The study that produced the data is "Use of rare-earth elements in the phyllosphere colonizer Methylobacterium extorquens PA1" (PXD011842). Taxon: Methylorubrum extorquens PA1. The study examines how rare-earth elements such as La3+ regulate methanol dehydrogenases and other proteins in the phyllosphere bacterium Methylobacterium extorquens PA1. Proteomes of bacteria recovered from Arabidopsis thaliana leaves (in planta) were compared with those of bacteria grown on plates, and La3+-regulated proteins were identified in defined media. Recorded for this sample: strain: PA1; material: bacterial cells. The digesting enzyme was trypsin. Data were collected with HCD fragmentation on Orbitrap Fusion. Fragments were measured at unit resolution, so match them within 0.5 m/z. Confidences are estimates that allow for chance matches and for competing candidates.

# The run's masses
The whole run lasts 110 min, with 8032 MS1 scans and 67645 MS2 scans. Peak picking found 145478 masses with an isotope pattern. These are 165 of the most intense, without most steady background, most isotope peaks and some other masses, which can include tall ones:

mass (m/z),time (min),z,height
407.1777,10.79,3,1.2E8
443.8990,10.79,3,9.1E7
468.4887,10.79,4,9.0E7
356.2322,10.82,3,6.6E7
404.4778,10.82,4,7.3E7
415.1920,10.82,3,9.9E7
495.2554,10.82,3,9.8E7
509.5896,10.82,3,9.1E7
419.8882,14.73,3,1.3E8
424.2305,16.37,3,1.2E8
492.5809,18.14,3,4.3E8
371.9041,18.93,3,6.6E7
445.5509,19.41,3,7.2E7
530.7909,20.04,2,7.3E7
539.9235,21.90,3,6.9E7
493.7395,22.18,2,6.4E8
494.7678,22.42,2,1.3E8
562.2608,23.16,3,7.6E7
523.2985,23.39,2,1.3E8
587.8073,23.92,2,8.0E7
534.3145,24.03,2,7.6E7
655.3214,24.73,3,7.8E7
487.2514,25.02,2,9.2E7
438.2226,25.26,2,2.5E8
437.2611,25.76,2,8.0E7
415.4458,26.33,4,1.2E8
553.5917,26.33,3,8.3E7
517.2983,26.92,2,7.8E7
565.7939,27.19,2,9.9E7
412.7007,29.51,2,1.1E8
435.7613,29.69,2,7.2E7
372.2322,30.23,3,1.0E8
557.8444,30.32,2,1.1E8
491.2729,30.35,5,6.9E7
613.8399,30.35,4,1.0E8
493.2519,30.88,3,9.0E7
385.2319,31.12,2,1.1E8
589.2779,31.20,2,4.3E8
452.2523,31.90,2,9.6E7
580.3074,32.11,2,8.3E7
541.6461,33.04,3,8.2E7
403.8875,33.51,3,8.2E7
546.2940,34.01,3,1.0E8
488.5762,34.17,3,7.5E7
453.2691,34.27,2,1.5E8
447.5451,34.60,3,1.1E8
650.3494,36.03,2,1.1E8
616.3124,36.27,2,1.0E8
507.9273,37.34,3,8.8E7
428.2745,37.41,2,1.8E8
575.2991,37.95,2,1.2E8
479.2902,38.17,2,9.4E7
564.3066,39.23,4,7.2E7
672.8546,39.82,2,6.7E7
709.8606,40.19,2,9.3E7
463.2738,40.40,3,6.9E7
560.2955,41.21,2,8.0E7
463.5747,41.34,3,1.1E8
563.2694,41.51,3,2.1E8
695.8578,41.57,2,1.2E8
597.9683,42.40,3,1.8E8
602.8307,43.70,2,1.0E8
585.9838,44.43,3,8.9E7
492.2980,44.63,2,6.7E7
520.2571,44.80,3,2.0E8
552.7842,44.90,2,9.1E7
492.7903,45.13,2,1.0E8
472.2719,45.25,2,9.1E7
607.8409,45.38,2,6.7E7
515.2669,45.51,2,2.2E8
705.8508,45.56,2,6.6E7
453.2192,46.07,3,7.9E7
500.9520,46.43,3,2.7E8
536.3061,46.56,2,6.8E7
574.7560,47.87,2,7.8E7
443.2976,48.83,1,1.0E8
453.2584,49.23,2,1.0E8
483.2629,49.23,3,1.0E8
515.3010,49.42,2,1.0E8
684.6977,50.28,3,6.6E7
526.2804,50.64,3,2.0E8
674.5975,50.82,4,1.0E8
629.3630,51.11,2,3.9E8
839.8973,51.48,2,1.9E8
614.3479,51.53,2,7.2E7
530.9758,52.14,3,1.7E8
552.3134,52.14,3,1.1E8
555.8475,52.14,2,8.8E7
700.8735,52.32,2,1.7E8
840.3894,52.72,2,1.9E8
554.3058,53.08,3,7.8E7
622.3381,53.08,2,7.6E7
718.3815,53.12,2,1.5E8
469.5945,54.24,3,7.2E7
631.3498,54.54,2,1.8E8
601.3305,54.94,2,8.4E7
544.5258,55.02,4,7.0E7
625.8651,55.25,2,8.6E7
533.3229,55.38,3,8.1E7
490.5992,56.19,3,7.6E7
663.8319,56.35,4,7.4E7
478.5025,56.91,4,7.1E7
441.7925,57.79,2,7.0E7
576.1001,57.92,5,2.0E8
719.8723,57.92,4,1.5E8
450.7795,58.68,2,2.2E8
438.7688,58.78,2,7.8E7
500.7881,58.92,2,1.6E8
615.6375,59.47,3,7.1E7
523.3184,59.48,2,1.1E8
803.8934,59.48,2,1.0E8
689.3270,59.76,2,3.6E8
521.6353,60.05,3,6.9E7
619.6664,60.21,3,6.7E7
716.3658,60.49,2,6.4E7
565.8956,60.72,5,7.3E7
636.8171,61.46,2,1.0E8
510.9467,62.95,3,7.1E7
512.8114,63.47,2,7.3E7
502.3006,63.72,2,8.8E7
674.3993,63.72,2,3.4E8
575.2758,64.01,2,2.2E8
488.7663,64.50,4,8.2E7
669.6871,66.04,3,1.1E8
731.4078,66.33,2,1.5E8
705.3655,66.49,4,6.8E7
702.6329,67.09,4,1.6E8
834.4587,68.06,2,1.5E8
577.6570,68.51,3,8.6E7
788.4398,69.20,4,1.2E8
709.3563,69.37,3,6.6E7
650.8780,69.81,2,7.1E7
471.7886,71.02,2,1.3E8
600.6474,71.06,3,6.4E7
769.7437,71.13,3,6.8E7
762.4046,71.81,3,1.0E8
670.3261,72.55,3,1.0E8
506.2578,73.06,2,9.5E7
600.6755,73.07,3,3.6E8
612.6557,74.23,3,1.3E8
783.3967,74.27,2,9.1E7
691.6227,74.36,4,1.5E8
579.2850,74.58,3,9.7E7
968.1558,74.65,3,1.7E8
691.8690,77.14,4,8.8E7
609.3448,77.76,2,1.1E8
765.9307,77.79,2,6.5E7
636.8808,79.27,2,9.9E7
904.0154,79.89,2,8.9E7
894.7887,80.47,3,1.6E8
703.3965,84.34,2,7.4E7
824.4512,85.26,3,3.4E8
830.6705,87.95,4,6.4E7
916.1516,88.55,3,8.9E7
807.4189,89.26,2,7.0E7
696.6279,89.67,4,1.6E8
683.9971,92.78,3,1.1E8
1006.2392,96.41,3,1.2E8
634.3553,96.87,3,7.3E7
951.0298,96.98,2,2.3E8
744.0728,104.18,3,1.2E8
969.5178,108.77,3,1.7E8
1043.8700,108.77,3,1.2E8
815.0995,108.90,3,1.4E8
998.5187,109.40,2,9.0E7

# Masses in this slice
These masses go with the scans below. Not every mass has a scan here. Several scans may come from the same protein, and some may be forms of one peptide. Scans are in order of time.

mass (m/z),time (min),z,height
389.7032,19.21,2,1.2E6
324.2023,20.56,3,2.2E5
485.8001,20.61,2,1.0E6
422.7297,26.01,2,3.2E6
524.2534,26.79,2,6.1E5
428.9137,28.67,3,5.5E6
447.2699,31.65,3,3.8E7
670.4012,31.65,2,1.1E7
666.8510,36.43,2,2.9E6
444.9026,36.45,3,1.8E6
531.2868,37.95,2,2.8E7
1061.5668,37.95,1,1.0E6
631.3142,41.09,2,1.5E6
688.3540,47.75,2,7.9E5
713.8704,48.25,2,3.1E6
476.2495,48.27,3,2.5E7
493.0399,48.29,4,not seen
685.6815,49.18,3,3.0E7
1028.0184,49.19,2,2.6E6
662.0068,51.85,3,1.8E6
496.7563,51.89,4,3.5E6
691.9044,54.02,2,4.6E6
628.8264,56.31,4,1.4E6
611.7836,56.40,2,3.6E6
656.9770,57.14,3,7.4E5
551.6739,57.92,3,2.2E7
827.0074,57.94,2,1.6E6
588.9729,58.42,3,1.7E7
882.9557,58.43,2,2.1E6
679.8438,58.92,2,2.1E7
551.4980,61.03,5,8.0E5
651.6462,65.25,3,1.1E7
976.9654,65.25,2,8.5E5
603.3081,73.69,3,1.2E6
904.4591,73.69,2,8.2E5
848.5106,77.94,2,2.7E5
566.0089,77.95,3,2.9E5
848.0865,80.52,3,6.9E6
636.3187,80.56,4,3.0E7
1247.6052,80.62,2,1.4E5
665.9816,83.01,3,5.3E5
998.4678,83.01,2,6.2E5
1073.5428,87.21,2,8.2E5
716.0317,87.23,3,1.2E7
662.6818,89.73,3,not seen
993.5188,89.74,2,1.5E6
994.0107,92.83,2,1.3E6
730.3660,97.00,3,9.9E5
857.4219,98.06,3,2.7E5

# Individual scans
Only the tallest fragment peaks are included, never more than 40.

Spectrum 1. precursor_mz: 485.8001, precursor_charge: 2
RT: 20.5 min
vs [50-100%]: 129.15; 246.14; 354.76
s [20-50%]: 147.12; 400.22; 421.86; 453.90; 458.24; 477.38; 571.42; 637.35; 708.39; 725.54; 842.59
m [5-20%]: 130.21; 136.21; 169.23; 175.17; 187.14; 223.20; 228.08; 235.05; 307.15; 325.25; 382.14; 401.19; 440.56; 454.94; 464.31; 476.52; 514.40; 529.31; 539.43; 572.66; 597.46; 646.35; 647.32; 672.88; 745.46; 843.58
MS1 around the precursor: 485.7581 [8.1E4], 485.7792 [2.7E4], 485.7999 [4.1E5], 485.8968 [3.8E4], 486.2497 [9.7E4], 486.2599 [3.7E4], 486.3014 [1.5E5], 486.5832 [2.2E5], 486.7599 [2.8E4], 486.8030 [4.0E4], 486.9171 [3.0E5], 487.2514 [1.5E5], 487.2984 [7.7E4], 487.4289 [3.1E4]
Proposed peptides:
1) KPVTLADVK 0.99
Protein: Formate--tetrahydrofolate ligase (fhs, A9VZT0, Methylorubrum extorquens)
Annotated peaks:
- y1, 147.12
- y2, 246.14
- y6, 646.35
- y7, 745.46
- y8, 842.59
- y8++, 421.86
- b3, 325.25
- b5, 539.43
- b7, 725.54
- y1-H2O, 129.15
- b3-H2O, 307.15
- b7-NH3, 708.39
- y8 M+1, 843.58

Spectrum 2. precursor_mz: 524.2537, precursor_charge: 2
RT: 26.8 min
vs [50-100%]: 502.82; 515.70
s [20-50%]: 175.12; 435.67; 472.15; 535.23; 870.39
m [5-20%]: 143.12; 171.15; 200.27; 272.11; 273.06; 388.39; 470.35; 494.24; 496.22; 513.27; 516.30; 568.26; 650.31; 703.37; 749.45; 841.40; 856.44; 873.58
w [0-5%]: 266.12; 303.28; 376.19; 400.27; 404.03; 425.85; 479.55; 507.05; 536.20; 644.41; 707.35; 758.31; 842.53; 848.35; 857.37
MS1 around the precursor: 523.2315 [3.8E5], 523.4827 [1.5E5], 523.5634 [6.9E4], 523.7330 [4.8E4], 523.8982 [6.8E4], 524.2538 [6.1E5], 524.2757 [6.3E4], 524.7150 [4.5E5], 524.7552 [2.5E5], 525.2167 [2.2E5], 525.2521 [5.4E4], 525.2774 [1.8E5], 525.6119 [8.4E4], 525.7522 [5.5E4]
Proposed peptides:
1) (+43.01)-RVVDMNDR 0.85
Protein: Formate--tetrahydrofolate ligase (fhs, A9VZT0, Methylorubrum extorquens)
Annotated peaks:
- y1, 175.12
- y4, 535.23
- y5, 650.31
- y6, 749.45
- y7, 848.35
- b1, 200.27
- b4, 513.27
- b5, 644.41
- b6, 758.31
- b7, 873.58
- y2-H2O, 272.11
- b4-NH3, 496.22
- b7-NH3, 856.44
- precursor-H2O++, 515.70
- y4 M+1, 536.20
- b7-NH3 M+1, 857.37

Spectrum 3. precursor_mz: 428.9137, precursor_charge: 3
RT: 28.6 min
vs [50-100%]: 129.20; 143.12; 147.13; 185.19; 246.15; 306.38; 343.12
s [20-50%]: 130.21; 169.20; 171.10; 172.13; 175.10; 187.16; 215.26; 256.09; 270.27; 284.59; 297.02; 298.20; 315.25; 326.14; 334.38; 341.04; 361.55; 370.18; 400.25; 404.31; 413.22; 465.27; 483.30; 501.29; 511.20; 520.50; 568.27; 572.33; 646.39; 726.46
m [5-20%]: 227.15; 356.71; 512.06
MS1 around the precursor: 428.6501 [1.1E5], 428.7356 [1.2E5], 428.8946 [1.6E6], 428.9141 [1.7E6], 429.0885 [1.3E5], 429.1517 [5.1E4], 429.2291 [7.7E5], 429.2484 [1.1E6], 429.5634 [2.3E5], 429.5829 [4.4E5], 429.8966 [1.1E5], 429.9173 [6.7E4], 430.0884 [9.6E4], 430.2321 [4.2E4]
Against scan 1, the neutral mass is about 314.13 Da heavier. Shared peaks include that scan's y1, y2 and y6.
Proposed peptides:
1) (+43.01)-DRKPVTLADVK 0.65
2) DRK(+43.01)PVTLADVK 0.05
Too few site-determining ions to place the modification firmly.
Protein: Formate--tetrahydrofolate ligase (fhs, A9VZT0, Methylorubrum extorquens), if the peptide is right
Annotated peaks for the first candidate:
- y1, 147.13
- y2, 246.15
- y6, 646.39
- b2, 315.25
- b9++, 520.50
- y1-H2O, 129.20
- b2-NH3, 298.20

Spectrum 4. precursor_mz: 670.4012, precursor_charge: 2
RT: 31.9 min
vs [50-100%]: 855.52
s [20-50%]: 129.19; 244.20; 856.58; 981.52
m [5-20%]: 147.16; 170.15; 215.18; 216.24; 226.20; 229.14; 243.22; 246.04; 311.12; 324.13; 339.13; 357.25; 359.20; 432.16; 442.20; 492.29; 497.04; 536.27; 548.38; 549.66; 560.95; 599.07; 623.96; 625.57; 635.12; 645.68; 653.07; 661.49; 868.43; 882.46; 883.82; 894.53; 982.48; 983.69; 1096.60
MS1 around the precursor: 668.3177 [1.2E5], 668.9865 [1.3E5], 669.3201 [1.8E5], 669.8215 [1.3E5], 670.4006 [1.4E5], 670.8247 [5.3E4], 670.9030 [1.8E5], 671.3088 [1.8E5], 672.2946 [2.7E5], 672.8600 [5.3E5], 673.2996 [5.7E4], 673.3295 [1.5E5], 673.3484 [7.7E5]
Proposed peptides:
1) AATLKPIAQVAEK 0.99
Protein: Formate--tetrahydrofolate ligase (fhs, A9VZT0, Methylorubrum extorquens)
Annotated peaks:
- y1, 147.16
- y8, 855.52
- y9, 983.69
- y9++, 492.29
- y10, 1096.60
- y12++, 635.12
- b3, 244.20
- b4, 357.25
- b9, 894.53
- y1-H2O, 129.19
- b3-H2O, 226.20
- b4-H2O, 339.13
- precursor-H2O++, 661.49
- y8 M+1, 856.58

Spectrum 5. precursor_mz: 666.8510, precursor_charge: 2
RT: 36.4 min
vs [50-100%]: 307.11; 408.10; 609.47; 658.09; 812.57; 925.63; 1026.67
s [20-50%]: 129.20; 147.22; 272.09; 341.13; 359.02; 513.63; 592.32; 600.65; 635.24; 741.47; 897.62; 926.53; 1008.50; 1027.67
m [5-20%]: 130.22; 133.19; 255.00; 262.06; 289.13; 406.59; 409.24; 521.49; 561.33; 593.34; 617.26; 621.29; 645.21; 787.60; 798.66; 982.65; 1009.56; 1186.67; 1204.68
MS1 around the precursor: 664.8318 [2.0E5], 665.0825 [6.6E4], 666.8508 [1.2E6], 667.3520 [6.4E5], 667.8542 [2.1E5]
Proposed peptides:
1) DRLQVEAITC(+57.02)K 0.99
Protein: Formate--tetrahydrofolate ligase (fhs, A9VZT0, Methylorubrum extorquens)
Annotated peaks:
- y1, 147.22
- y2, 307.11
- y3, 408.10
- y4, 521.49
- y5, 592.32
- y10++, 609.47
- b2, 272.09
- b6, 741.47
- b7, 812.57
- b8, 925.63
- b9, 1026.67
- b10, 1186.67
- y1-H2O, 129.20
- y2-H2O, 289.13
- y10-H2O++, 600.65
- b2-NH3, 255.00
- b9-H2O, 1008.50
- precursor-H2O++, 658.09
- y3 M+1, 409.24
- y5 M+1, 593.34
- b8 M+1, 926.53
- b9 M+1, 1027.67

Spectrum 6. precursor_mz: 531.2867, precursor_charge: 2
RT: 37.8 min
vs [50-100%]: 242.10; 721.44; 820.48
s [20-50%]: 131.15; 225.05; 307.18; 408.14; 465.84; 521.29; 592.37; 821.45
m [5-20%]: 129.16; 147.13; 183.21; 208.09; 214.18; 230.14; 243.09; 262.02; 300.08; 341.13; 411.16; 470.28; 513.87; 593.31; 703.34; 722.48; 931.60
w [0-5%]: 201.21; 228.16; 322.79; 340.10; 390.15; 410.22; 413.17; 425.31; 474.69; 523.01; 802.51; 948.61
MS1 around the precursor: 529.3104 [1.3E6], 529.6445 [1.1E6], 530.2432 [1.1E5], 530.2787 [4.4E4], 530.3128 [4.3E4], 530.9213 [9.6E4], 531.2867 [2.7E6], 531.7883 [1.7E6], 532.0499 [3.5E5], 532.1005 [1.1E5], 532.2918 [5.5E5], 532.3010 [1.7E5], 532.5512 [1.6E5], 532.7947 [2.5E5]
Relative to scan 5, the neutral mass is about 271.13 Da lighter. The peaks in common include that scan's y1, y2, y3, y4 and y5. Moved by the same mass: that scan's b6 to 470.28 (b4 here).
Proposed peptides:
1) LQVEAITC(+57.02)K 0.99
Protein: Formate--tetrahydrofolate ligase (fhs, A9VZT0, Methylorubrum extorquens)
Annotated peaks:
- y1, 147.13
- y2, 307.18
- y3, 408.14
- y4, 521.29
- y5, 592.37
- y6, 721.44
- y7, 820.48
- y8, 948.61
- y8++, 474.69
- b2, 242.10
- b3, 341.13
- b4, 470.28
- y1-H2O, 129.16
- y3-H2O, 390.15
- y6-H2O, 703.34
- y7-H2O, 802.51
- b2-NH3, 225.05
- a2, 214.18
- y5 M+1, 593.31
- y6 M+1, 722.48
- y7 M+1, 821.45

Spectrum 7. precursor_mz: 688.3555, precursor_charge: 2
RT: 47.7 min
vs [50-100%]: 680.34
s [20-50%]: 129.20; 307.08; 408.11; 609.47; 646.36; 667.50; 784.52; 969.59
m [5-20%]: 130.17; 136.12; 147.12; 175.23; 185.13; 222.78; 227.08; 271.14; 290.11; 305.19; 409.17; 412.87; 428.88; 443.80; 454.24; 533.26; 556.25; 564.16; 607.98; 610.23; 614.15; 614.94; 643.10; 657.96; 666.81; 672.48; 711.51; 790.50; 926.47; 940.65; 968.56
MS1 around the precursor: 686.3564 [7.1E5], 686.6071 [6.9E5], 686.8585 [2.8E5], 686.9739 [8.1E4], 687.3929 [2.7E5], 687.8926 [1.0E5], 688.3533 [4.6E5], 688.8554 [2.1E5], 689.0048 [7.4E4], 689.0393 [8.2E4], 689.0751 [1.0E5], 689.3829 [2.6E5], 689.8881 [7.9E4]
Proposed peptides:
1) (+43.01)-DRLQVEAITC(+57.02)K 0.40
Protein: Formate--tetrahydrofolate ligase (fhs, A9VZT0, Methylorubrum extorquens), if the peptide is right
Annotated peaks:
- y1, 147.12
- y2, 307.08
- y3, 408.11
- y10++, 609.47
- b4, 556.25
- b6, 784.52
- b8, 968.56
- y1-H2O, 129.20
- y2-NH3, 290.11
- precursor-NH3++, 680.34

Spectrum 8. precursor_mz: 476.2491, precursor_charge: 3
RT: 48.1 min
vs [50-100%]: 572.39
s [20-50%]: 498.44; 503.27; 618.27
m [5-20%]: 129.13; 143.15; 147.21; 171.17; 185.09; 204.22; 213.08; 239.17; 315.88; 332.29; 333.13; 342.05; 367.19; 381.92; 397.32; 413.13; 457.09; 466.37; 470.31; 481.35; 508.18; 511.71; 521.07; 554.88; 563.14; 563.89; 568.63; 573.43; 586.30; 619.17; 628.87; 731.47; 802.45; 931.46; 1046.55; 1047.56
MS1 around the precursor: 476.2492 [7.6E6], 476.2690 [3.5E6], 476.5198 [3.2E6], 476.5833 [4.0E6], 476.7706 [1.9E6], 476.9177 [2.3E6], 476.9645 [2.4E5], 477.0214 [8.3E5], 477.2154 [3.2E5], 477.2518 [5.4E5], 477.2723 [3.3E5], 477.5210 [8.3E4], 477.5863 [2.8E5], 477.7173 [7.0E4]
Proposed peptides:
1) LGIPDEALHNYGK 0.99
Protein: Formate--tetrahydrofolate ligase (fhs, A9VZT0, Methylorubrum extorquens)
Annotated peaks:
- y1, 147.21
- y2, 204.22
- y3, 367.19
- y4, 481.35
- y5, 618.27
- y6, 731.47
- y7, 802.45
- y8, 931.46
- y8++, 466.37
- y9, 1046.55
- y10++, 572.39
- y10+++, 381.92
- y11++, 628.87
- b2, 171.17
- y1-H2O, 129.13
- a2, 143.15
- precursor-H2O+++, 470.31
- y5 M+1, 619.17
- y9 M+1, 1047.56

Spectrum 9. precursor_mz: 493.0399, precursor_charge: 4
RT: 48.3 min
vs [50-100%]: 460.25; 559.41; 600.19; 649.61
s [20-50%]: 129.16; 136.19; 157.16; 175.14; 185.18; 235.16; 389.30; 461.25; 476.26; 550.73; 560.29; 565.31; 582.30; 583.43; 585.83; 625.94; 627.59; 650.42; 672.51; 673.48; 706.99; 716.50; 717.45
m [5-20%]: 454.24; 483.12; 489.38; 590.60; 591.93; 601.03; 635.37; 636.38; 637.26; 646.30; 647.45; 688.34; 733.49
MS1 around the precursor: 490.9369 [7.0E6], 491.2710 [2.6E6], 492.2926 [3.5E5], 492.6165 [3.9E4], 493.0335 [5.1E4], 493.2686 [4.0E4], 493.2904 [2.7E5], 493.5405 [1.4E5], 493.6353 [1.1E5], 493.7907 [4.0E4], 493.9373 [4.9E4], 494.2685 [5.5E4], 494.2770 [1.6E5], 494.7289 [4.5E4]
Proposed peptides:
1) C(+57.02)RQTGLKPSAVVIVATIR 0.90
Protein: Formate--tetrahydrofolate ligase (fhs, A9VZT0, Methylorubrum extorquens)
Annotated peaks:
- y1, 175.14
- y3, 389.30
- y4, 460.25
- y5, 559.41
- y6, 672.51
- y12++, 627.59
- b6, 716.50
- b10++, 550.73
- b11++, 600.19
- b12++, 649.61
- y1-H2O, 157.16
- y4 M+1, 461.25
- y5 M+1, 560.29
- b6 M+1, 717.45

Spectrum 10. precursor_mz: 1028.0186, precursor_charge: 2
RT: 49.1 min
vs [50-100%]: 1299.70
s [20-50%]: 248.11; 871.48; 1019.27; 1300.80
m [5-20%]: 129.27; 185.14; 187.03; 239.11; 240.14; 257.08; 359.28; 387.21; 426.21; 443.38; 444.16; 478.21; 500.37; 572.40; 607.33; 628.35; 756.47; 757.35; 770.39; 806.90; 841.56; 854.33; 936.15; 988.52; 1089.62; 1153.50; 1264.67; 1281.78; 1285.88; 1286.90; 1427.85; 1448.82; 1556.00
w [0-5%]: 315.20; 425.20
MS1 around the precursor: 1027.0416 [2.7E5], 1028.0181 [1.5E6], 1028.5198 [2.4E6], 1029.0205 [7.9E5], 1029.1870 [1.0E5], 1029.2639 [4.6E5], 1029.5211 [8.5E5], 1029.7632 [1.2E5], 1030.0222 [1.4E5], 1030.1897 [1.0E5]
Proposed peptides:
1) LAEGEQKPLTFAYETETK 0.98
Protein: Formate--tetrahydrofolate ligase (fhs, A9VZT0, Methylorubrum extorquens)
Annotated peaks:
- y2, 248.11
- y4, 478.21
- y5, 607.33
- y6, 770.39
- y7, 841.56
- y8, 988.52
- y9, 1089.62
- y11, 1299.70
- y12, 1427.85
- y13, 1556.00
- y15++, 871.48
- y16++, 936.15
- b2, 185.14
- b5, 500.37
- b6, 628.35
- b7, 756.47
- b12, 1285.88
- b13, 1448.82
- y1-H2O, 129.27
- y3-H2O, 359.28
- y11-H2O, 1281.78
- precursor-H2O++, 1019.27
- b7 M+1, 757.35
- b12 M+1, 1286.90
- y11 M+1, 1300.80

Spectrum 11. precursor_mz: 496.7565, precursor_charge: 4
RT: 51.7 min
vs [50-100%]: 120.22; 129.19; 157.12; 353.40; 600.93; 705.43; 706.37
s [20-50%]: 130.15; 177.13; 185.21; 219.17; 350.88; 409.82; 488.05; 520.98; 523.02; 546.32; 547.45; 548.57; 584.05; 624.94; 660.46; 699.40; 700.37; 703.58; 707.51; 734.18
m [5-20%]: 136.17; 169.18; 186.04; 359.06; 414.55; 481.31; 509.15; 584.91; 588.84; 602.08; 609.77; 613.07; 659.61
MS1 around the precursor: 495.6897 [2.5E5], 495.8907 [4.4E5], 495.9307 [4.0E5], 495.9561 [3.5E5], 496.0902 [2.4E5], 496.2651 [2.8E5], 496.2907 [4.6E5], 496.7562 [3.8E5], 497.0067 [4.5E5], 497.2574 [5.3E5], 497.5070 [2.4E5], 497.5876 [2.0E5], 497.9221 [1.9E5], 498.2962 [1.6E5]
Proposed peptides:
1) LAGFEKDGYGKLPVC(+57.02)MAK 0.90
Protein: Formate--tetrahydrofolate ligase (fhs, A9VZT0, Methylorubrum extorquens)
Annotated peaks:
- y4, 509.15
- y6, 705.43
- y6++, 353.40
- y13++, 734.18
- y16+++, 600.93
- b2, 185.21
- y1-H2O, 129.19
- a2, 157.12
- b8++ or y7++, 409.82
- y10++ or b11++, 584.05
- Imm-F, 120.22
- Imm-Y, 136.17

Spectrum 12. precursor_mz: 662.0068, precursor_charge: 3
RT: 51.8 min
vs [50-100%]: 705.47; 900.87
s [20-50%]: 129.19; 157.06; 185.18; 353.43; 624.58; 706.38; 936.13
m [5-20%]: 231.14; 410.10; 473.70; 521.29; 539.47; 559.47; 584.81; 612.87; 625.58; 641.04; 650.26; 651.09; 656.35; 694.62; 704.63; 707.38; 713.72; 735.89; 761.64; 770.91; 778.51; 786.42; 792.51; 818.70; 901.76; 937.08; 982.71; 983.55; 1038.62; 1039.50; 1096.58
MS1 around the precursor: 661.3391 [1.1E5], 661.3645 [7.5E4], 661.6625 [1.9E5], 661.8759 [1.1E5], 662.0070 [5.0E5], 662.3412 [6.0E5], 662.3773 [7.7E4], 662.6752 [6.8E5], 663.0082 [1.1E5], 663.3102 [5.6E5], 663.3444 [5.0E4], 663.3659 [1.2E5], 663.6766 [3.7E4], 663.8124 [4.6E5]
Same neutral mass as scan 11, in a different charge state and at about the same time. Recurring here: that scan's b2, y6 and y6++.
Proposed peptides:
1) LAGFEKDGYGKLPVC(+57.02)MAK 0.90
Protein: Formate--tetrahydrofolate ligase (fhs, A9VZT0, Methylorubrum extorquens)
Annotated peaks:
- y6, 705.47
- y6++, 353.43
- y16++, 900.87
- y17++, 936.13
- b2, 185.18
- b7, 761.64
- b10, 1038.62
- y1-H2O, 129.19
- b8++ or y7++, 410.10
- precursor-H2O+++, 656.35
- y6 M+1, 706.38

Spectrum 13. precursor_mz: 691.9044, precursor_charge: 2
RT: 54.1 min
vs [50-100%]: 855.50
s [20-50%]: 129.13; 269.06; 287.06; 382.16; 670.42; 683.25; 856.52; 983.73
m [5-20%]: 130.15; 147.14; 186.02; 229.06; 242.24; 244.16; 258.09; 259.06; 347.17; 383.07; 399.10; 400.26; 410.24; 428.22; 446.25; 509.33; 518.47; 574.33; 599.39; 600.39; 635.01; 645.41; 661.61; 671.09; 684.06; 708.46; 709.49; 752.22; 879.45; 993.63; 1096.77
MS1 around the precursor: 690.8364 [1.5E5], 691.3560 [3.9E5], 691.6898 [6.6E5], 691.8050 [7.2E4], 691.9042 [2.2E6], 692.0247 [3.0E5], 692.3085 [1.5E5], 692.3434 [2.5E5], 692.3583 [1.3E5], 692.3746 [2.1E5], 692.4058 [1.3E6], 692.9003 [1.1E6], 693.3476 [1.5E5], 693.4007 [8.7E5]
Compared with scan 4, the neutral mass is about 43.01 Da heavier. The peaks in common include scan 4's y1, y8, y9, y10 and y12++. Moved by the same mass: that scan's b3 to 287.06, b4 to 400.26.
Proposed peptides:
1) (+43.01)-AATLKPIAQVAEK 0.85
Protein: Formate--tetrahydrofolate ligase (fhs, A9VZT0, Methylorubrum extorquens)
Annotated peaks:
- y1, 147.14
- y3, 347.17
- y4, 446.25
- y5, 574.33
- y6, 645.41
- y8, 855.50
- y9, 983.73
- y10, 1096.77
- y11++, 599.39
- y12++, 635.01
- b2, 186.02
- b3, 287.06
- b4, 400.26
- y1-H2O, 129.13
- y2-H2O, 258.09
- b3-H2O, 269.06
- b4-H2O, 382.16
- y4-H2O or y8++, 428.22
- precursor-H2O++, 683.25
- b4-H2O M+1, 383.07
- y8 M+1, 856.52

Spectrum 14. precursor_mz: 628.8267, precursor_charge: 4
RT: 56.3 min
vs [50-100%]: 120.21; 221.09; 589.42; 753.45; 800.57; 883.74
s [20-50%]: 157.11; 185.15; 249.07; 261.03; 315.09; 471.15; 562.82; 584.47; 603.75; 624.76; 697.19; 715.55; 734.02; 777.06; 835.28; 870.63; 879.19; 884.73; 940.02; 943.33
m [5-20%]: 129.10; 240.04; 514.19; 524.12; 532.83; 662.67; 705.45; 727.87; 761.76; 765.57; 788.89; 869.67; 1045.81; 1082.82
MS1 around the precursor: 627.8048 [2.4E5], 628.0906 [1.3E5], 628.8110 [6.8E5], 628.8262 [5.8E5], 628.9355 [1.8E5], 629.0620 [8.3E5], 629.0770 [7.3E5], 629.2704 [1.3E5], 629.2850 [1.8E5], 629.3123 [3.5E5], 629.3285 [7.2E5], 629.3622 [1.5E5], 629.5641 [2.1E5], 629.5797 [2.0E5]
Proposed peptides:
1) LAEGEQKPLTFAYETETKITDK 0.90
Protein: Formate--tetrahydrofolate ligase (fhs, A9VZT0, Methylorubrum extorquens)
Annotated peaks:
- y6, 705.45
- y9++, 532.83
- y15++, 879.19
- y16++, 943.33
- y19+++, 734.02
- y20+++, 777.06
- y21+++, 800.57
- b2, 185.15
- y1-H2O, 129.10
- a2, 157.11
- Imm-F, 120.21

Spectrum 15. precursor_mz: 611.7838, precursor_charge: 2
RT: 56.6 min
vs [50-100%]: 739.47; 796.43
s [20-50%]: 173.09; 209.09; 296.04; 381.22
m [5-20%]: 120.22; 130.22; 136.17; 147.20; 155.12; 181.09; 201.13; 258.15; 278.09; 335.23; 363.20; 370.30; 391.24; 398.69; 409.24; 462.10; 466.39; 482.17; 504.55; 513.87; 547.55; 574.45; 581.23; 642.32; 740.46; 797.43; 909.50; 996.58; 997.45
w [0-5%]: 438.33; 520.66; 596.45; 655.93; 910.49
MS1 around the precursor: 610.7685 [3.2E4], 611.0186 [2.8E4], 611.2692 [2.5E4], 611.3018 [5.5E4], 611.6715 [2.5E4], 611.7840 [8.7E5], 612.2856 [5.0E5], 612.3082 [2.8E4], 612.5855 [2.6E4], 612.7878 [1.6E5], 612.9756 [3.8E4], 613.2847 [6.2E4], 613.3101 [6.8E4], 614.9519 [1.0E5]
Proposed peptides:
1) EPSLGPC(+57.02)FGMK 0.99
Protein: Formate--tetrahydrofolate ligase (fhs, A9VZT0, Methylorubrum extorquens)
Annotated peaks:
- y1, 147.20
- y2, 278.09
- y3, 335.23
- y4, 482.17
- y5, 642.32
- y6, 739.47
- y6++, 370.30
- y7, 796.43
- y7++, 398.69
- y8, 909.50
- y9, 996.58
- y10++, 547.55
- b6, 581.23
- y1-NH3, 130.22
- b2-H2O, 209.09
- b4-H2O, 409.24
- b5-H2O, 466.39
- Imm-F, 120.22
- y6 M+1, 740.46
- y7 M+1, 797.43
- y8 M+1, 910.49
- y9 M+1, 997.45

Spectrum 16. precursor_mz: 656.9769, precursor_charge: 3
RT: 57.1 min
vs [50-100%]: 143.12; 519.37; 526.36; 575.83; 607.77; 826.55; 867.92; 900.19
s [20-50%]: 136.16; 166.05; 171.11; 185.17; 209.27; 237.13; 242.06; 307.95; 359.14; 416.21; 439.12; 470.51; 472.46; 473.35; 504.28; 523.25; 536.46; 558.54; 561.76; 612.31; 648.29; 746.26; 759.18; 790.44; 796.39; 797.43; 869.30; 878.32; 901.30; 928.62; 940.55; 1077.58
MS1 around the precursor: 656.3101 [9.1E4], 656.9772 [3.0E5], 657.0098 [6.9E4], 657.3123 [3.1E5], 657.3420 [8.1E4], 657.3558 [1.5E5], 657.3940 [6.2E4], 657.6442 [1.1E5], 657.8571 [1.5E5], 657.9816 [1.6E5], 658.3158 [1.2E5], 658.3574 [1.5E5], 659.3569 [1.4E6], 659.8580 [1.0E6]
Proposed peptides:
1) AVM(+15.99)C(+57.02)LREPSLGPC(+57.02)FGMK 0.85
Protein: Formate--tetrahydrofolate ligase (fhs, A9VZT0, Methylorubrum extorquens)
Annotated peaks:
- y4++, 242.06
- y7, 796.39
- y13++, 746.26
- y14++, 826.55
- y15++, 900.19
- b2, 171.11
- y16-H2O++, 940.55
- a2, 143.12
- y7 M+1, 797.43

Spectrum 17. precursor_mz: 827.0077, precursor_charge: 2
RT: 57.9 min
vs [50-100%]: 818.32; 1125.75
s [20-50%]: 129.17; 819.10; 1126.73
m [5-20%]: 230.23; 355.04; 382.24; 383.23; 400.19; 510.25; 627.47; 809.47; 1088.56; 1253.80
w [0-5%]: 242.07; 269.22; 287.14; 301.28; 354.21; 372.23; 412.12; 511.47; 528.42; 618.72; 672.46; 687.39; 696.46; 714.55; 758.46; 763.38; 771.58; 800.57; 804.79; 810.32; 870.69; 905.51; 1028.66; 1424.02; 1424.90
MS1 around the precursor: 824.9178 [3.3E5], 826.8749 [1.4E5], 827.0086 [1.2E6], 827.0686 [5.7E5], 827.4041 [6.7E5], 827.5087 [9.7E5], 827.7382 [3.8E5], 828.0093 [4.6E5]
Against scan 9, the neutral mass is about 316.13 Da lighter. Recurring here: that scan's y6 and y12++. Moved by the same mass: that scan's b6 to 400.19 (b4 here).
Proposed peptides:
1) QTGLKPSAVVIVATIR 0.99
Protein: Formate--tetrahydrofolate ligase (fhs, A9VZT0, Methylorubrum extorquens)
Annotated peaks:
- y6, 672.46
- y7, 771.58
- y8, 870.69
- y10, 1028.66
- y11, 1125.75
- y12, 1253.80
- y12++, 627.47
- y14, 1424.02
- y15++, 763.38
- b2, 230.23
- b3, 287.14
- b4, 400.19
- b5, 528.42
- b3-H2O, 269.22
- b4-H2O, 382.24
- b5-H2O, 510.25
- precursor-H2O++, 818.32
- y11 M+1, 1126.73
- y14 M+1, 1424.90

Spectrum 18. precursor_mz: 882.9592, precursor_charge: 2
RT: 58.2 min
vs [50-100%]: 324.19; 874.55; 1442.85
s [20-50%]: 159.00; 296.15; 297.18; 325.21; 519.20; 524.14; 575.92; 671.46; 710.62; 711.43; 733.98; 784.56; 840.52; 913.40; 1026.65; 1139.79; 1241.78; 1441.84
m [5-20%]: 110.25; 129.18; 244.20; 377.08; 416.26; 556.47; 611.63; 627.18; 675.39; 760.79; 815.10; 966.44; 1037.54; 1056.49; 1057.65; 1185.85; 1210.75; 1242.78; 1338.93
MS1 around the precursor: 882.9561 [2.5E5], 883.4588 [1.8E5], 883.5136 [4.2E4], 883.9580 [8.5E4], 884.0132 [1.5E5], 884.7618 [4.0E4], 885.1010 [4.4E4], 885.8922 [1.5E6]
Proposed peptides:
1) HWAEGGAGAEALAQAVVK 0.99
Protein: Formate--tetrahydrofolate ligase (fhs, A9VZT0, Methylorubrum extorquens)
Annotated peaks:
- y4, 416.26
- y11, 1056.49
- y14, 1241.78
- y16, 1441.84
- b2, 324.19
- b4, 524.14
- b10, 966.44
- b11, 1037.54
- b11++, 519.20
- b12++, 575.92
- b14++, 675.39
- y1-H2O, 129.18
- y7-H2O, 710.62
- b3-H2O, 377.08
- a2, 296.15
- Imm-W, 159.00
- y14 M+1, 1242.78

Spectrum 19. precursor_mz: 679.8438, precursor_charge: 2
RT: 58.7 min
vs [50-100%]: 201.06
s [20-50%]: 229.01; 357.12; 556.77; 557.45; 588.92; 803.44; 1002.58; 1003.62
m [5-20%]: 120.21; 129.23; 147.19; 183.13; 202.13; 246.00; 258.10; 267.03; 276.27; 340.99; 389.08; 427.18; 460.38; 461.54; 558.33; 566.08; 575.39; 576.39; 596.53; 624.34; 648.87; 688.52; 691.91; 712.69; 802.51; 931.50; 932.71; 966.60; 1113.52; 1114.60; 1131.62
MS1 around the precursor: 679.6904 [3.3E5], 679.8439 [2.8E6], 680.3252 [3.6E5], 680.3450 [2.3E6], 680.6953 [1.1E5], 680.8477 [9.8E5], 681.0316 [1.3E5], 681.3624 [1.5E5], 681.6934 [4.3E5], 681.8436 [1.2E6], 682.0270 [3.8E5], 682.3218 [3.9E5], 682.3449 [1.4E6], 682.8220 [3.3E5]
Proposed peptides:
1) DLQAENLDALEK 0.99
Protein: Formate--tetrahydrofolate ligase (fhs, A9VZT0, Methylorubrum extorquens)
Annotated peaks:
- y1, 147.19
- y2, 276.27
- y4, 460.38
- y5, 575.39
- y6, 688.52
- y7, 802.51
- y8, 931.50
- y9, 1002.58
- y10++, 566.08
- b2, 229.01
- b3, 357.12
- b5, 557.45
- y1-H2O, 129.23
- y10-NH3, 1113.52
- a2, 201.06
- y10-NH3 M+1, 1114.60

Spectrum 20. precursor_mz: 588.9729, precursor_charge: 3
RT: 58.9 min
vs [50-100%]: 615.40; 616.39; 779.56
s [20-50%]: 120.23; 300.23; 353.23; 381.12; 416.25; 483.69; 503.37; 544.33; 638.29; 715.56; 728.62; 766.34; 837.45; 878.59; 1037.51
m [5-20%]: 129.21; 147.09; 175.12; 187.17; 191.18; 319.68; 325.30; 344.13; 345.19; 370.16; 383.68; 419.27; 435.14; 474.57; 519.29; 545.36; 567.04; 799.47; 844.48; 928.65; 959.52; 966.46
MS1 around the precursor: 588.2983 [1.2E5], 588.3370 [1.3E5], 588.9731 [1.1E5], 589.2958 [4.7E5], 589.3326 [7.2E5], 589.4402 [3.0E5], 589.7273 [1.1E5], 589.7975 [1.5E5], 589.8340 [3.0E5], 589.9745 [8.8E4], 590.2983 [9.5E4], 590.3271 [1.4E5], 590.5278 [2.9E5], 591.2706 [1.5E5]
The same neutral mass as scan 18, in a different charge state. Shared peaks include that scan's b10, b11, b11++ and y4.
Proposed peptides:
1) HWAEGGAGAEALAQAVVK 0.99
Protein: Formate--tetrahydrofolate ligase (fhs, A9VZT0, Methylorubrum extorquens)
Annotated peaks:
- y1, 147.09
- y4, 416.25
- y5, 544.33
- y6, 615.40
- y7, 728.62
- y8, 799.47
- y9, 928.65
- b6, 638.29
- b6++, 319.68
- b8, 766.34
- b8++, 383.68
- b9, 837.45
- b9++, 419.27
- b10, 966.46
- b10++, 483.69
- b11, 1037.51
- b11++, 519.29
- y1-H2O, 129.21
- y5 M+1, 545.36

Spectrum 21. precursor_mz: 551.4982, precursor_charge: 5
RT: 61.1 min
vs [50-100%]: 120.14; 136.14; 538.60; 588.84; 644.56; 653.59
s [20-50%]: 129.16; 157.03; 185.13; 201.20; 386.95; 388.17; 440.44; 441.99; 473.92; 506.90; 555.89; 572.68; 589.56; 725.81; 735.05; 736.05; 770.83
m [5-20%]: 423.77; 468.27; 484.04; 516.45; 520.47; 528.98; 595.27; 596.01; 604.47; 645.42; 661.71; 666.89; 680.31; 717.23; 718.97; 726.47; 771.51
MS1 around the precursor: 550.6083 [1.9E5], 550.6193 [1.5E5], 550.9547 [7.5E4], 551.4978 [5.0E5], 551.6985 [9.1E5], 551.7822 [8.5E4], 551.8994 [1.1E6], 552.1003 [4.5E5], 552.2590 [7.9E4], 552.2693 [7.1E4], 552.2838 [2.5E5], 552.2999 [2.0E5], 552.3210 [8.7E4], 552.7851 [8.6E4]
Proposed peptides:
1) LAEGEQKPLTFAYETETKITDKIK 0.99
Protein: Formate--tetrahydrofolate ligase (fhs, A9VZT0, Methylorubrum extorquens)
Annotated peaks:
- y5, 604.47
- y8++, 473.92
- y9++, 538.60
- y10++, 588.84
- y11++, 653.59
- y12++, 735.05
- y13++, 770.83
- y17+++, 666.89
- b2, 185.13
- b9++, 484.04
- y1-H2O, 129.16
- a2, 157.03
- Imm-F, 120.14
- Imm-Y, 136.14

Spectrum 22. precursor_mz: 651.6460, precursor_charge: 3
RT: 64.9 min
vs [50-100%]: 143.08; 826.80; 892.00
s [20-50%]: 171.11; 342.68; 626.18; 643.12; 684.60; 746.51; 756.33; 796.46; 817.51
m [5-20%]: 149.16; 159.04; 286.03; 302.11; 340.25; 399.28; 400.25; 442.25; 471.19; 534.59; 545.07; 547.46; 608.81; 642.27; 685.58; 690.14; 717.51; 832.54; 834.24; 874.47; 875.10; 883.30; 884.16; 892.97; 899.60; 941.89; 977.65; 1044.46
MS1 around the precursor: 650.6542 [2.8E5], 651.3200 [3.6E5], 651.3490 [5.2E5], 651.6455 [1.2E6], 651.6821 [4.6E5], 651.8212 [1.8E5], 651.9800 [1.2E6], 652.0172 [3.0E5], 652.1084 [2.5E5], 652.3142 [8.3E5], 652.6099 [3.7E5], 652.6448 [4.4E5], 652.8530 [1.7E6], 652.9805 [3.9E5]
Against scan 16, the neutral mass is about 15.99 Da lighter. The peaks in common include scan 16's b2, y7, y13++ and y14++. Shifted by that mass, divided by the ion's charge: that scan's y15++ to 892.00.
Proposed peptides:
1) AVMC(+57.02)LREPSLGPC(+57.02)FGMK 0.99
Protein: Formate--tetrahydrofolate ligase (fhs, A9VZT0, Methylorubrum extorquens)
Annotated peaks:
- y5, 642.27
- y7, 796.46
- y10++, 547.46
- y12++, 690.14
- y13++, 746.51
- y14++, 826.80
- y15++, 892.00
- y16++, 941.89
- b2, 171.11
- b3, 302.11
- b9, 1044.46
- y14-H2O++, 817.51
- a2, 143.08

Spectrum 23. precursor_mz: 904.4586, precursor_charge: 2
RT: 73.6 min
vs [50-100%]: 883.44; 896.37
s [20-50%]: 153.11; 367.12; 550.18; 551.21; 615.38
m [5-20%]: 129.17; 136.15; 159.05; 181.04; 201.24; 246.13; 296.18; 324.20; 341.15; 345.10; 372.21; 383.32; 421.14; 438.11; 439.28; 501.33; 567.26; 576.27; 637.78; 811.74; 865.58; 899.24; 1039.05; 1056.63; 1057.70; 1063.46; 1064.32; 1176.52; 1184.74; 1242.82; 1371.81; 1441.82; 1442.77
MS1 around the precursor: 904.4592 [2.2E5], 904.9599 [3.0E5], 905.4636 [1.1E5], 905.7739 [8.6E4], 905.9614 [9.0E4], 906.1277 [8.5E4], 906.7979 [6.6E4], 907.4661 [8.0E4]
Compared with scan 18, this peptide measures about 43.00 Da heavier. The peaks in common include scan 18's y11 and y16. Shifted by that mass: scan 18's b2 to 367.12, b4 to 567.26.
Proposed peptides:
1) (+43.01)-HWAEGGAGAEALAQAVVK 0.85
Protein: Formate--tetrahydrofolate ligase (fhs, A9VZT0, Methylorubrum extorquens)
Annotated peaks:
- y2, 246.13
- y3, 345.10
- y6, 615.38
- y11, 1056.63
- y13, 1184.74
- y16, 1441.82
- b1, 181.04
- b2, 367.12
- b3, 438.11
- b4, 567.26
- y1-H2O, 129.17
- b3-NH3, 421.14
- b4-NH3, 550.18
- a1, 153.11
- precursor-NH3++, 896.37
- Imm-W, 159.05
- y16 M+1, 1442.77

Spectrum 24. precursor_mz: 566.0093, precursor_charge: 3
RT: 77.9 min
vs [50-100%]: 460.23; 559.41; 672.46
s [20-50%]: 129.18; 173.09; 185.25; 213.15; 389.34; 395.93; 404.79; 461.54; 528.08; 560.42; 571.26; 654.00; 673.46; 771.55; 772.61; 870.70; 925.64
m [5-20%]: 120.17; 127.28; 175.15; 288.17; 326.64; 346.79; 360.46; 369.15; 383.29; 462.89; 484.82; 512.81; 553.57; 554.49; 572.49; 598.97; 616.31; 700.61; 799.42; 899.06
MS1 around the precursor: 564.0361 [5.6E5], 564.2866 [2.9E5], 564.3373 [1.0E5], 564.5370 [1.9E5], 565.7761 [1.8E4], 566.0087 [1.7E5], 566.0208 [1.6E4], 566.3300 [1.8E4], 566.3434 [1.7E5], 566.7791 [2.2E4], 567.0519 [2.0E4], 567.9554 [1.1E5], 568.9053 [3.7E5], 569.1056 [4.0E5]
Compared with scan 17, the neutral mass is about 43.01 Da heavier. Recurring here: that scan's y6, y7 and y8. Moved by the same mass: scan 17's b5 to 571.26.
Proposed peptides:
1) QTGLK(+43.01)PSAVVIVATIR 0.85
Protein: Formate--tetrahydrofolate ligase (fhs, A9VZT0, Methylorubrum extorquens)
Annotated peaks:
- y1, 175.15
- y2, 288.17
- y3, 389.34
- y4, 460.23
- y5, 559.41
- y6, 672.46
- y7, 771.55
- y8, 870.70
- b5, 571.26
- b9, 925.64
- b10++, 512.81
- b2-NH3, 213.15
- b4-NH3, 383.29
- b8-H2O++, 404.79
- y5 M+1, 560.42

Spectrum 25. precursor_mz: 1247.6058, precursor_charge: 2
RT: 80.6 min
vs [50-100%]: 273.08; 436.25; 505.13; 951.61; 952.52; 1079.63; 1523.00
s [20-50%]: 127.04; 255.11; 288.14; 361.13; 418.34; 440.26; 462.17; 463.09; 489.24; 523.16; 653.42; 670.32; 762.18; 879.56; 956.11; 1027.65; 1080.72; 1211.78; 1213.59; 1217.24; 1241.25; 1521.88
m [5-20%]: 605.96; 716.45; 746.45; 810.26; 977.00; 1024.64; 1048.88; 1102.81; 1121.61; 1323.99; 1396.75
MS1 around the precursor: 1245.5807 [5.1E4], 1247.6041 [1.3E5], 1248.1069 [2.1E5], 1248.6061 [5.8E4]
Proposed peptides:
1) (+43.01)-TQYSFSTDPTLMGAPSGHLVSVR 0.40
Protein: Formate--tetrahydrofolate ligase (fhs, A9VZT0, Methylorubrum extorquens), if the peptide is right
Annotated peaks:
- y3, 361.13
- y9, 951.61
- y11, 1079.63
- y12++, 605.96
- y15, 1521.88
- b2, 273.08
- b3, 436.25
- b4, 523.16
- b5, 670.32
- b2-H2O, 255.11
- b3-H2O, 418.34
- y13-H2O++ or b5-NH3, 653.42
- y9 M+1, 952.52
- y11 M+1, 1080.72

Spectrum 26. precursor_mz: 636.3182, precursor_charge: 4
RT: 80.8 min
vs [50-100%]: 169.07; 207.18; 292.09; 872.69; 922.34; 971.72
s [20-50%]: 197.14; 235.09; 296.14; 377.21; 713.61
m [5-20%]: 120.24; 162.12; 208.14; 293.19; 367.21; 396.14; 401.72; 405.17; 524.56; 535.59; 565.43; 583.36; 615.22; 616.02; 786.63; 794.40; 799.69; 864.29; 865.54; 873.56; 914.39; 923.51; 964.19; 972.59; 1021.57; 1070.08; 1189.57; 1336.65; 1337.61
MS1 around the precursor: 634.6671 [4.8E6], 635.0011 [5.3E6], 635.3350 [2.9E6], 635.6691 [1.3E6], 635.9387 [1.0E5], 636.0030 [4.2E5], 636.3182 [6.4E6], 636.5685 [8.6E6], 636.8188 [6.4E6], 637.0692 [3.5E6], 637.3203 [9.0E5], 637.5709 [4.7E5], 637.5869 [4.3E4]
Proposed peptides:
1) SFGLPVVVGVNHFFQDTDAEHAR 0.99
Protein: Formate--tetrahydrofolate ligase (fhs, A9VZT0, Methylorubrum extorquens)
Annotated peaks:
- y8, 914.39
- y10, 1189.57
- y11, 1336.65
- y13++, 794.40
- y16++, 922.34
- y16+++, 615.22
- y17++, 971.72
- y19+++, 713.61
- b2, 235.09
- b3, 292.09
- b4, 405.17
- b11++, 535.59
- a2, 207.18
- a4, 377.21
- y5 or b6-H2O, 583.36
- b16++ or y15++, 872.69
- Imm-F, 120.24
- y11 M+1, 1337.61

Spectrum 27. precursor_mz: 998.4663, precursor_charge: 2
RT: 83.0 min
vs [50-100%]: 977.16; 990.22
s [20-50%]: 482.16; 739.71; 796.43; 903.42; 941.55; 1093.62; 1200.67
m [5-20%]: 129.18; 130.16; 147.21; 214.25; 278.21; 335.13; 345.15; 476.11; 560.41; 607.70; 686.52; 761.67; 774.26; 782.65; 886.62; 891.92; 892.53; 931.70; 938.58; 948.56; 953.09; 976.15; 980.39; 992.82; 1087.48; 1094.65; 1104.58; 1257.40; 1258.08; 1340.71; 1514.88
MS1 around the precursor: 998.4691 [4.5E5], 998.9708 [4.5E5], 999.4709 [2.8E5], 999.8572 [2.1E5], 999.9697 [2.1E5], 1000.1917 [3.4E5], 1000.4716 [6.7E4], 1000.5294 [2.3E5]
Relative to scan 22, the neutral mass is about 43.00 Da heavier. Recurring here: scan 22's y7, y15++ and y16++. Shifted by that mass: scan 22's b2 to 214.25, b3 to 345.15, b9 to 1087.48.
Proposed peptides:
1) (+43.01)-AVMC(+57.02)LREPSLGPC(+57.02)FGMK 0.85
Protein: Formate--tetrahydrofolate ligase (fhs, A9VZT0, Methylorubrum extorquens)
Annotated peaks:
- y1, 147.21
- y2, 278.21
- y3, 335.13
- y4, 482.16
- y7, 796.43
- y10, 1093.62
- y15++, 891.92
- y16++, 941.55
- b2, 214.25
- b3, 345.15
- b6, 774.26
- b7, 903.42
- b9, 1087.48
- b10, 1200.67
- b13, 1514.88
- y1-H2O, 129.18
- y1-NH3, 130.16
- b7-NH3, 886.62
- y10 M+1, 1094.65

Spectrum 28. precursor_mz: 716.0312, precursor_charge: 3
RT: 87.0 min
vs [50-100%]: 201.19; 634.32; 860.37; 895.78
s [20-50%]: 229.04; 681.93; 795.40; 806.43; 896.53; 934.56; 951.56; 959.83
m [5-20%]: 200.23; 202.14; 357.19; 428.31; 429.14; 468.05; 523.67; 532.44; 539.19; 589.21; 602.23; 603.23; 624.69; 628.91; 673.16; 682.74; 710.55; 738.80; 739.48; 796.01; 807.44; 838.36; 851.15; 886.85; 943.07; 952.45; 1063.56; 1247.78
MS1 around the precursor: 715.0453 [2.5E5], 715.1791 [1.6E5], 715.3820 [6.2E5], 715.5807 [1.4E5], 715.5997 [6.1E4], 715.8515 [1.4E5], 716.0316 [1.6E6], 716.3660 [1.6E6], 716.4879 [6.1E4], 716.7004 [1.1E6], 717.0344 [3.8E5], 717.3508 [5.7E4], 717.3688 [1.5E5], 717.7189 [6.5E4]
Against scan 19, the neutral mass is about 787.40 Da heavier. The peaks in common include scan 19's b2 and b3. Shifted by that mass, divided by the ion's charge: that scan's y1 to 934.56 (y8 here), y2 to 1063.56 (y9 here), y4 to 1247.78 (y11 here), y10++ to 959.83 (y17++ here).
Proposed peptides:
1) DLQAENLDALEKGFANLER 0.99
Protein: Formate--tetrahydrofolate ligase (fhs, A9VZT0, Methylorubrum extorquens)
Annotated peaks:
- y5, 602.23
- y7, 806.43
- y8, 934.56
- y8++, 468.05
- y9, 1063.56
- y9++, 532.44
- y10++, 589.21
- y11, 1247.78
- y11++, 624.69
- y12++, 681.93
- y13++, 738.80
- y14++, 795.40
- y15++, 860.37
- y16++, 895.78
- y17++, 959.83
- b2, 229.04
- b3, 357.19
- b4, 428.31
- y15-H2O++, 851.15
- b5-H2O, 539.19
- a2, 201.19

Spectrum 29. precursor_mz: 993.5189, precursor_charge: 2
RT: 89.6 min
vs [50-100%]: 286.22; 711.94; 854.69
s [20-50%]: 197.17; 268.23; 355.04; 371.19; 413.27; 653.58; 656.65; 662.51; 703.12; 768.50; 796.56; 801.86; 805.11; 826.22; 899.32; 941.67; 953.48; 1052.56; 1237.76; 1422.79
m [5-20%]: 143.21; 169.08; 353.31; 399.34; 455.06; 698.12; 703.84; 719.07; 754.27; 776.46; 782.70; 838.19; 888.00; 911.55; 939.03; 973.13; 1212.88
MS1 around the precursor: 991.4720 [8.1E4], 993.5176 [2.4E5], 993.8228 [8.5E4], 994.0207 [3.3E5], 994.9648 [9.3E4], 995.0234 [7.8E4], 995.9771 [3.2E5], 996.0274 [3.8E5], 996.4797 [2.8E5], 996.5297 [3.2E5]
Proposed peptides:
1) VPAADTIRLDANGQIDGLF 0.90
Protein: Formate--tetrahydrofolate ligase (fhs, A9VZT0, Methylorubrum extorquens)
Annotated peaks:
- b2, 197.17
- b3, 268.23
- b10, 1052.56
- b12, 1237.76
- b14, 1422.79
- b14++, 711.94
- b15++, 768.50
- b16++, 826.22
- b17++, 854.69
- a2, 169.08
- a8, 796.56

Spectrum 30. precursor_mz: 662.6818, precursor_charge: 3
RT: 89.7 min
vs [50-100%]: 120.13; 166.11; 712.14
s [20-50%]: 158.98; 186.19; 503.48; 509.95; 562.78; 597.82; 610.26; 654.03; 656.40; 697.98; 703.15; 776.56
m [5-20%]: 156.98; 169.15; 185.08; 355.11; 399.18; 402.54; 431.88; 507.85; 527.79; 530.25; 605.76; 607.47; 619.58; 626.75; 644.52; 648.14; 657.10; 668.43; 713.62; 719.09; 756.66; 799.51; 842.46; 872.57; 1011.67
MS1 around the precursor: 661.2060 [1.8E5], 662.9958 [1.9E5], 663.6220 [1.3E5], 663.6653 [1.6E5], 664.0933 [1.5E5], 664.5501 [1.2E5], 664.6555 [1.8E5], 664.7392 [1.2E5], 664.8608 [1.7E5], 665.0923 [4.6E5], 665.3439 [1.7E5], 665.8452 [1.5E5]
Proposed peptides:
1) VPAADTIRLDANGQIDGLF 0.90
Protein: Formate--tetrahydrofolate ligase (fhs, A9VZT0, Methylorubrum extorquens)
Annotated peaks:
- y1, 166.11
- b7, 668.43
- b11++, 562.78
- b12++, 619.58
- b13++, 648.14
- b14++, 712.14
- a2, 169.15
- Imm-F, 120.13

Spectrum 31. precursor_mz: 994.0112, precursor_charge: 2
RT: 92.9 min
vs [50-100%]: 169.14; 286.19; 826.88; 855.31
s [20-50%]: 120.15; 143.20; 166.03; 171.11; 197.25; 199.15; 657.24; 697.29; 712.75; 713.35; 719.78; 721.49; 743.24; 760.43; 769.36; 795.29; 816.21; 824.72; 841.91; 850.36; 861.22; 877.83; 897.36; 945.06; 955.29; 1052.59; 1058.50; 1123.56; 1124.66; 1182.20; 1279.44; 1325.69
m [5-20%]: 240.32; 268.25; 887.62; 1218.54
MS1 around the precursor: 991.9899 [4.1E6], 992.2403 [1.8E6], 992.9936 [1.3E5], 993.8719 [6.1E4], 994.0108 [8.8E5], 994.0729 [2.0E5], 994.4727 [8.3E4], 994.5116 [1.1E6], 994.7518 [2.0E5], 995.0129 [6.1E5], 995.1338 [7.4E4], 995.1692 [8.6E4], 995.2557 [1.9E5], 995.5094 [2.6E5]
Against scan 29, the neutral mass is about 0.98 Da heavier. Recurring here: scan 29's b2, b3 and b10.
Proposed peptides:
1) VPAADTIRLDAN(+0.98)GQIDGLF 0.80
2) VPAADTIRLDANGQ(+0.98)IDGLF 0.10
Too few site-determining ions to place the modification firmly.
Protein: Formate--tetrahydrofolate ligase (fhs, A9VZT0, Methylorubrum extorquens)
Annotated peaks for the first candidate:
- y1, 166.03
- b2, 197.25
- b3, 268.25
- b8, 824.72
- b10, 1052.59
- b11, 1123.56
- b14++, 712.75
- b17++, 855.31
- a2, 169.14
- a3, 240.32
- Imm-F, 120.15

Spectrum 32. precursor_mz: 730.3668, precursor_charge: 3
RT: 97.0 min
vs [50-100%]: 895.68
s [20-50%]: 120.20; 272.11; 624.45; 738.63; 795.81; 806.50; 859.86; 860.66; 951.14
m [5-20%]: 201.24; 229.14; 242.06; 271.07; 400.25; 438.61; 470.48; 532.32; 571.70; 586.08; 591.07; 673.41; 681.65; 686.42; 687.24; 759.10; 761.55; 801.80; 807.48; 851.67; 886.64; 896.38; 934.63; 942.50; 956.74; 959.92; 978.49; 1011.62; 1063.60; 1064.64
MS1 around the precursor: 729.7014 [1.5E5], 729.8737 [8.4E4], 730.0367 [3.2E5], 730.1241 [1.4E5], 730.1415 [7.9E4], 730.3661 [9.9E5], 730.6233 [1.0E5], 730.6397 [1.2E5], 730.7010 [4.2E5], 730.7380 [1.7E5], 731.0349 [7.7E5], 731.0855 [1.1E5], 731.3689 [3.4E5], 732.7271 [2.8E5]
Relative to scan 28, this peptide measures about 43.01 Da heavier. Shared peaks include that scan's y8, y9, y9++, y11++, y13++, y14++, y16++ and y17++. Moved by the same mass: scan 28's b2 to 272.11, b3 to 400.25.
Proposed peptides:
1) (+43.01)-DLQAENLDALEKGFANLER 0.70
Protein: Formate--tetrahydrofolate ligase (fhs, A9VZT0, Methylorubrum extorquens), if the peptide is right
Annotated peaks:
- y7, 806.50
- y8, 934.63
- y9, 1063.60
- y9++, 532.32
- y11++, 624.45
- y13++, 738.63
- y14++, 795.81
- y15++, 859.86
- y16++, 895.68
- y17++, 959.92
- b2, 272.11
- b3, 400.25
- b8, 942.50
- a6, 686.42
- y16-H2O++ or b16++, 886.64
- Imm-F, 120.20
- y7 M+1, 807.48

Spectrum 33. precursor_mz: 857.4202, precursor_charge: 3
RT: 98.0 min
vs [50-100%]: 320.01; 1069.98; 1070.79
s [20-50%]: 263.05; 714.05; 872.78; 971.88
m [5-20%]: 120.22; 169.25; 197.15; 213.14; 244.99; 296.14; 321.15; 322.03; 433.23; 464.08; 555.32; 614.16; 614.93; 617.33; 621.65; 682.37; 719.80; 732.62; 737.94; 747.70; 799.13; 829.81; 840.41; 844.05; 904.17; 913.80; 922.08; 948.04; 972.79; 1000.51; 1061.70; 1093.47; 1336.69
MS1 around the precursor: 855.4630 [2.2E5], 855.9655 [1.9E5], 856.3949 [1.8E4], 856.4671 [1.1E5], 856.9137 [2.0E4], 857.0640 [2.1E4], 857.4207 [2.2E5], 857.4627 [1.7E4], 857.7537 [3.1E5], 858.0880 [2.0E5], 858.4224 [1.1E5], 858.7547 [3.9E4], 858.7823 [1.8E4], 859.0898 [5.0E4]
Proposed peptides:
1) (+27.99)-SFGLPVVVGVNHFFQDTDAEHAR 0.40
Protein: Formate--tetrahydrofolate ligase (fhs, A9VZT0, Methylorubrum extorquens), if the peptide is right
Annotated peaks:
- y7, 799.13
- y11, 1336.69
- y14++, 844.05
- y15++, 872.78
- y16++, 922.08
- y17++, 971.88
- y19++, 1069.98
- b2, 263.05
- b3, 320.01
- b4, 433.23
- b2-H2O, 244.99
- b13-H2O++, 682.37
- Imm-F, 120.22

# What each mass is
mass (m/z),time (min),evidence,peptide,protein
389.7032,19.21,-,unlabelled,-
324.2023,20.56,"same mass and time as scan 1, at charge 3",KPVTLADVK,fhs
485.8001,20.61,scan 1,KPVTLADVK,fhs
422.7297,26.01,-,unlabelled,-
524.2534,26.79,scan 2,(+43.01)-RVVDMNDR,fhs
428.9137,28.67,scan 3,(+43.01)-DRKPVTLADVK (uncertain),"fhs, if the peptide is right"
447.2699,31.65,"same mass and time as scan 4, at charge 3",AATLKPIAQVAEK,fhs
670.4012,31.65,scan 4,AATLKPIAQVAEK,fhs
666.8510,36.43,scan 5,DRLQVEAITC(+57.02)K,fhs
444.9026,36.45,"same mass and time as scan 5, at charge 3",DRLQVEAITC(+57.02)K,fhs
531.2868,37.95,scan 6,LQVEAITC(+57.02)K,fhs
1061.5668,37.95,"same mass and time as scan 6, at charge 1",LQVEAITC(+57.02)K,fhs
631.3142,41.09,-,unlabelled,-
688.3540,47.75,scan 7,(+43.01)-DRLQVEAITC(+57.02)K (only a guess),"fhs, if the peptide is right"
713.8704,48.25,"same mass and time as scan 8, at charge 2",LGIPDEALHNYGK,fhs
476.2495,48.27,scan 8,LGIPDEALHNYGK,fhs
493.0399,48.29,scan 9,C(+57.02)RQTGLKPSAVVIVATIR,fhs
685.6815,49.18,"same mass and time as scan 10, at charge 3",LAEGEQKPLTFAYETETK,fhs
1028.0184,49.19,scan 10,LAEGEQKPLTFAYETETK,fhs
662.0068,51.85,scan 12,LAGFEKDGYGKLPVC(+57.02)MAK,fhs
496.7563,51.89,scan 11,LAGFEKDGYGKLPVC(+57.02)MAK,fhs
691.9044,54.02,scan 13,(+43.01)-AATLKPIAQVAEK,fhs
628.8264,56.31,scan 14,LAEGEQKPLTFAYETETKITDK,fhs
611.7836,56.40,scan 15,EPSLGPC(+57.02)FGMK,fhs
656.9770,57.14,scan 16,AVM(+15.99)C(+57.02)LREPSLGPC(+57.02)FGMK,fhs
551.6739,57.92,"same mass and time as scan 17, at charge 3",QTGLKPSAVVIVATIR,fhs
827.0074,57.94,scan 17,QTGLKPSAVVIVATIR,fhs
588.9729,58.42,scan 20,HWAEGGAGAEALAQAVVK,fhs
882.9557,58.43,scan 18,HWAEGGAGAEALAQAVVK,fhs
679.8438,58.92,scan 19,DLQAENLDALEK,fhs
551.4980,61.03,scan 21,LAEGEQKPLTFAYETETKITDKIK,fhs
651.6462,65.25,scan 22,AVMC(+57.02)LREPSLGPC(+57.02)FGMK,fhs
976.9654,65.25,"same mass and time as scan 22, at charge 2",AVMC(+57.02)LREPSLGPC(+57.02)FGMK,fhs
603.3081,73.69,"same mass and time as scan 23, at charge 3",(+43.01)-HWAEGGAGAEALAQAVVK,fhs
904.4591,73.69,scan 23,(+43.01)-HWAEGGAGAEALAQAVVK,fhs
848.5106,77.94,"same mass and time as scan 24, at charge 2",QTGLK(+43.01)PSAVVIVATIR,fhs
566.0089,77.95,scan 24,QTGLK(+43.01)PSAVVIVATIR,fhs
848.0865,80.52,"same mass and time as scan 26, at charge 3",SFGLPVVVGVNHFFQDTDAEHAR,fhs
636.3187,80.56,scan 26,SFGLPVVVGVNHFFQDTDAEHAR,fhs
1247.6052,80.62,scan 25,(+43.01)-TQYSFSTDPTLMGAPSGHLVSVR (only a guess),"fhs, if the peptide is right"
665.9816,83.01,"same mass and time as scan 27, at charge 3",(+43.01)-AVMC(+57.02)LREPSLGPC(+57.02)FGMK,fhs
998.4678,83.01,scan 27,(+43.01)-AVMC(+57.02)LREPSLGPC(+57.02)FGMK,fhs
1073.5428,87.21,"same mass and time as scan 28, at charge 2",DLQAENLDALEKGFANLER,fhs
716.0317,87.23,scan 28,DLQAENLDALEKGFANLER,fhs
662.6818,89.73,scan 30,VPAADTIRLDANGQIDGLF,fhs
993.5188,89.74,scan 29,VPAADTIRLDANGQIDGLF,fhs
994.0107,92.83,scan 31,VPAADTIRLDAN(+0.98)GQIDGLF (site uncertain),fhs
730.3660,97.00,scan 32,(+43.01)-DLQAENLDALEKGFANLER (uncertain),"fhs, if the peptide is right"
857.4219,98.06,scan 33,(+27.99)-SFGLPVVVGVNHFFQDTDAEHAR (only a guess),"fhs, if the peptide is right"

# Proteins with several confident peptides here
- Scans 1, 2, 4, 5, 6, 8, 9, 10, 11, 12, 13, 14, 15, 16, 17, 18, 19, 20, 21, 22, 23, 24, 26, 27, 28, 29, 30 and 31: 19 peptides of Formate--tetrahydrofolate ligase (fhs, A9VZT0, Methylorubrum extorquens). These scans cover residues 10-35, 89-105, 165-172, 231-239, 315-332, 344-362, 369-391, 398-450, 472-489 and 539-557 of its 557 residues. Scans 3, 7, 25, 32 and 33 may belong here too.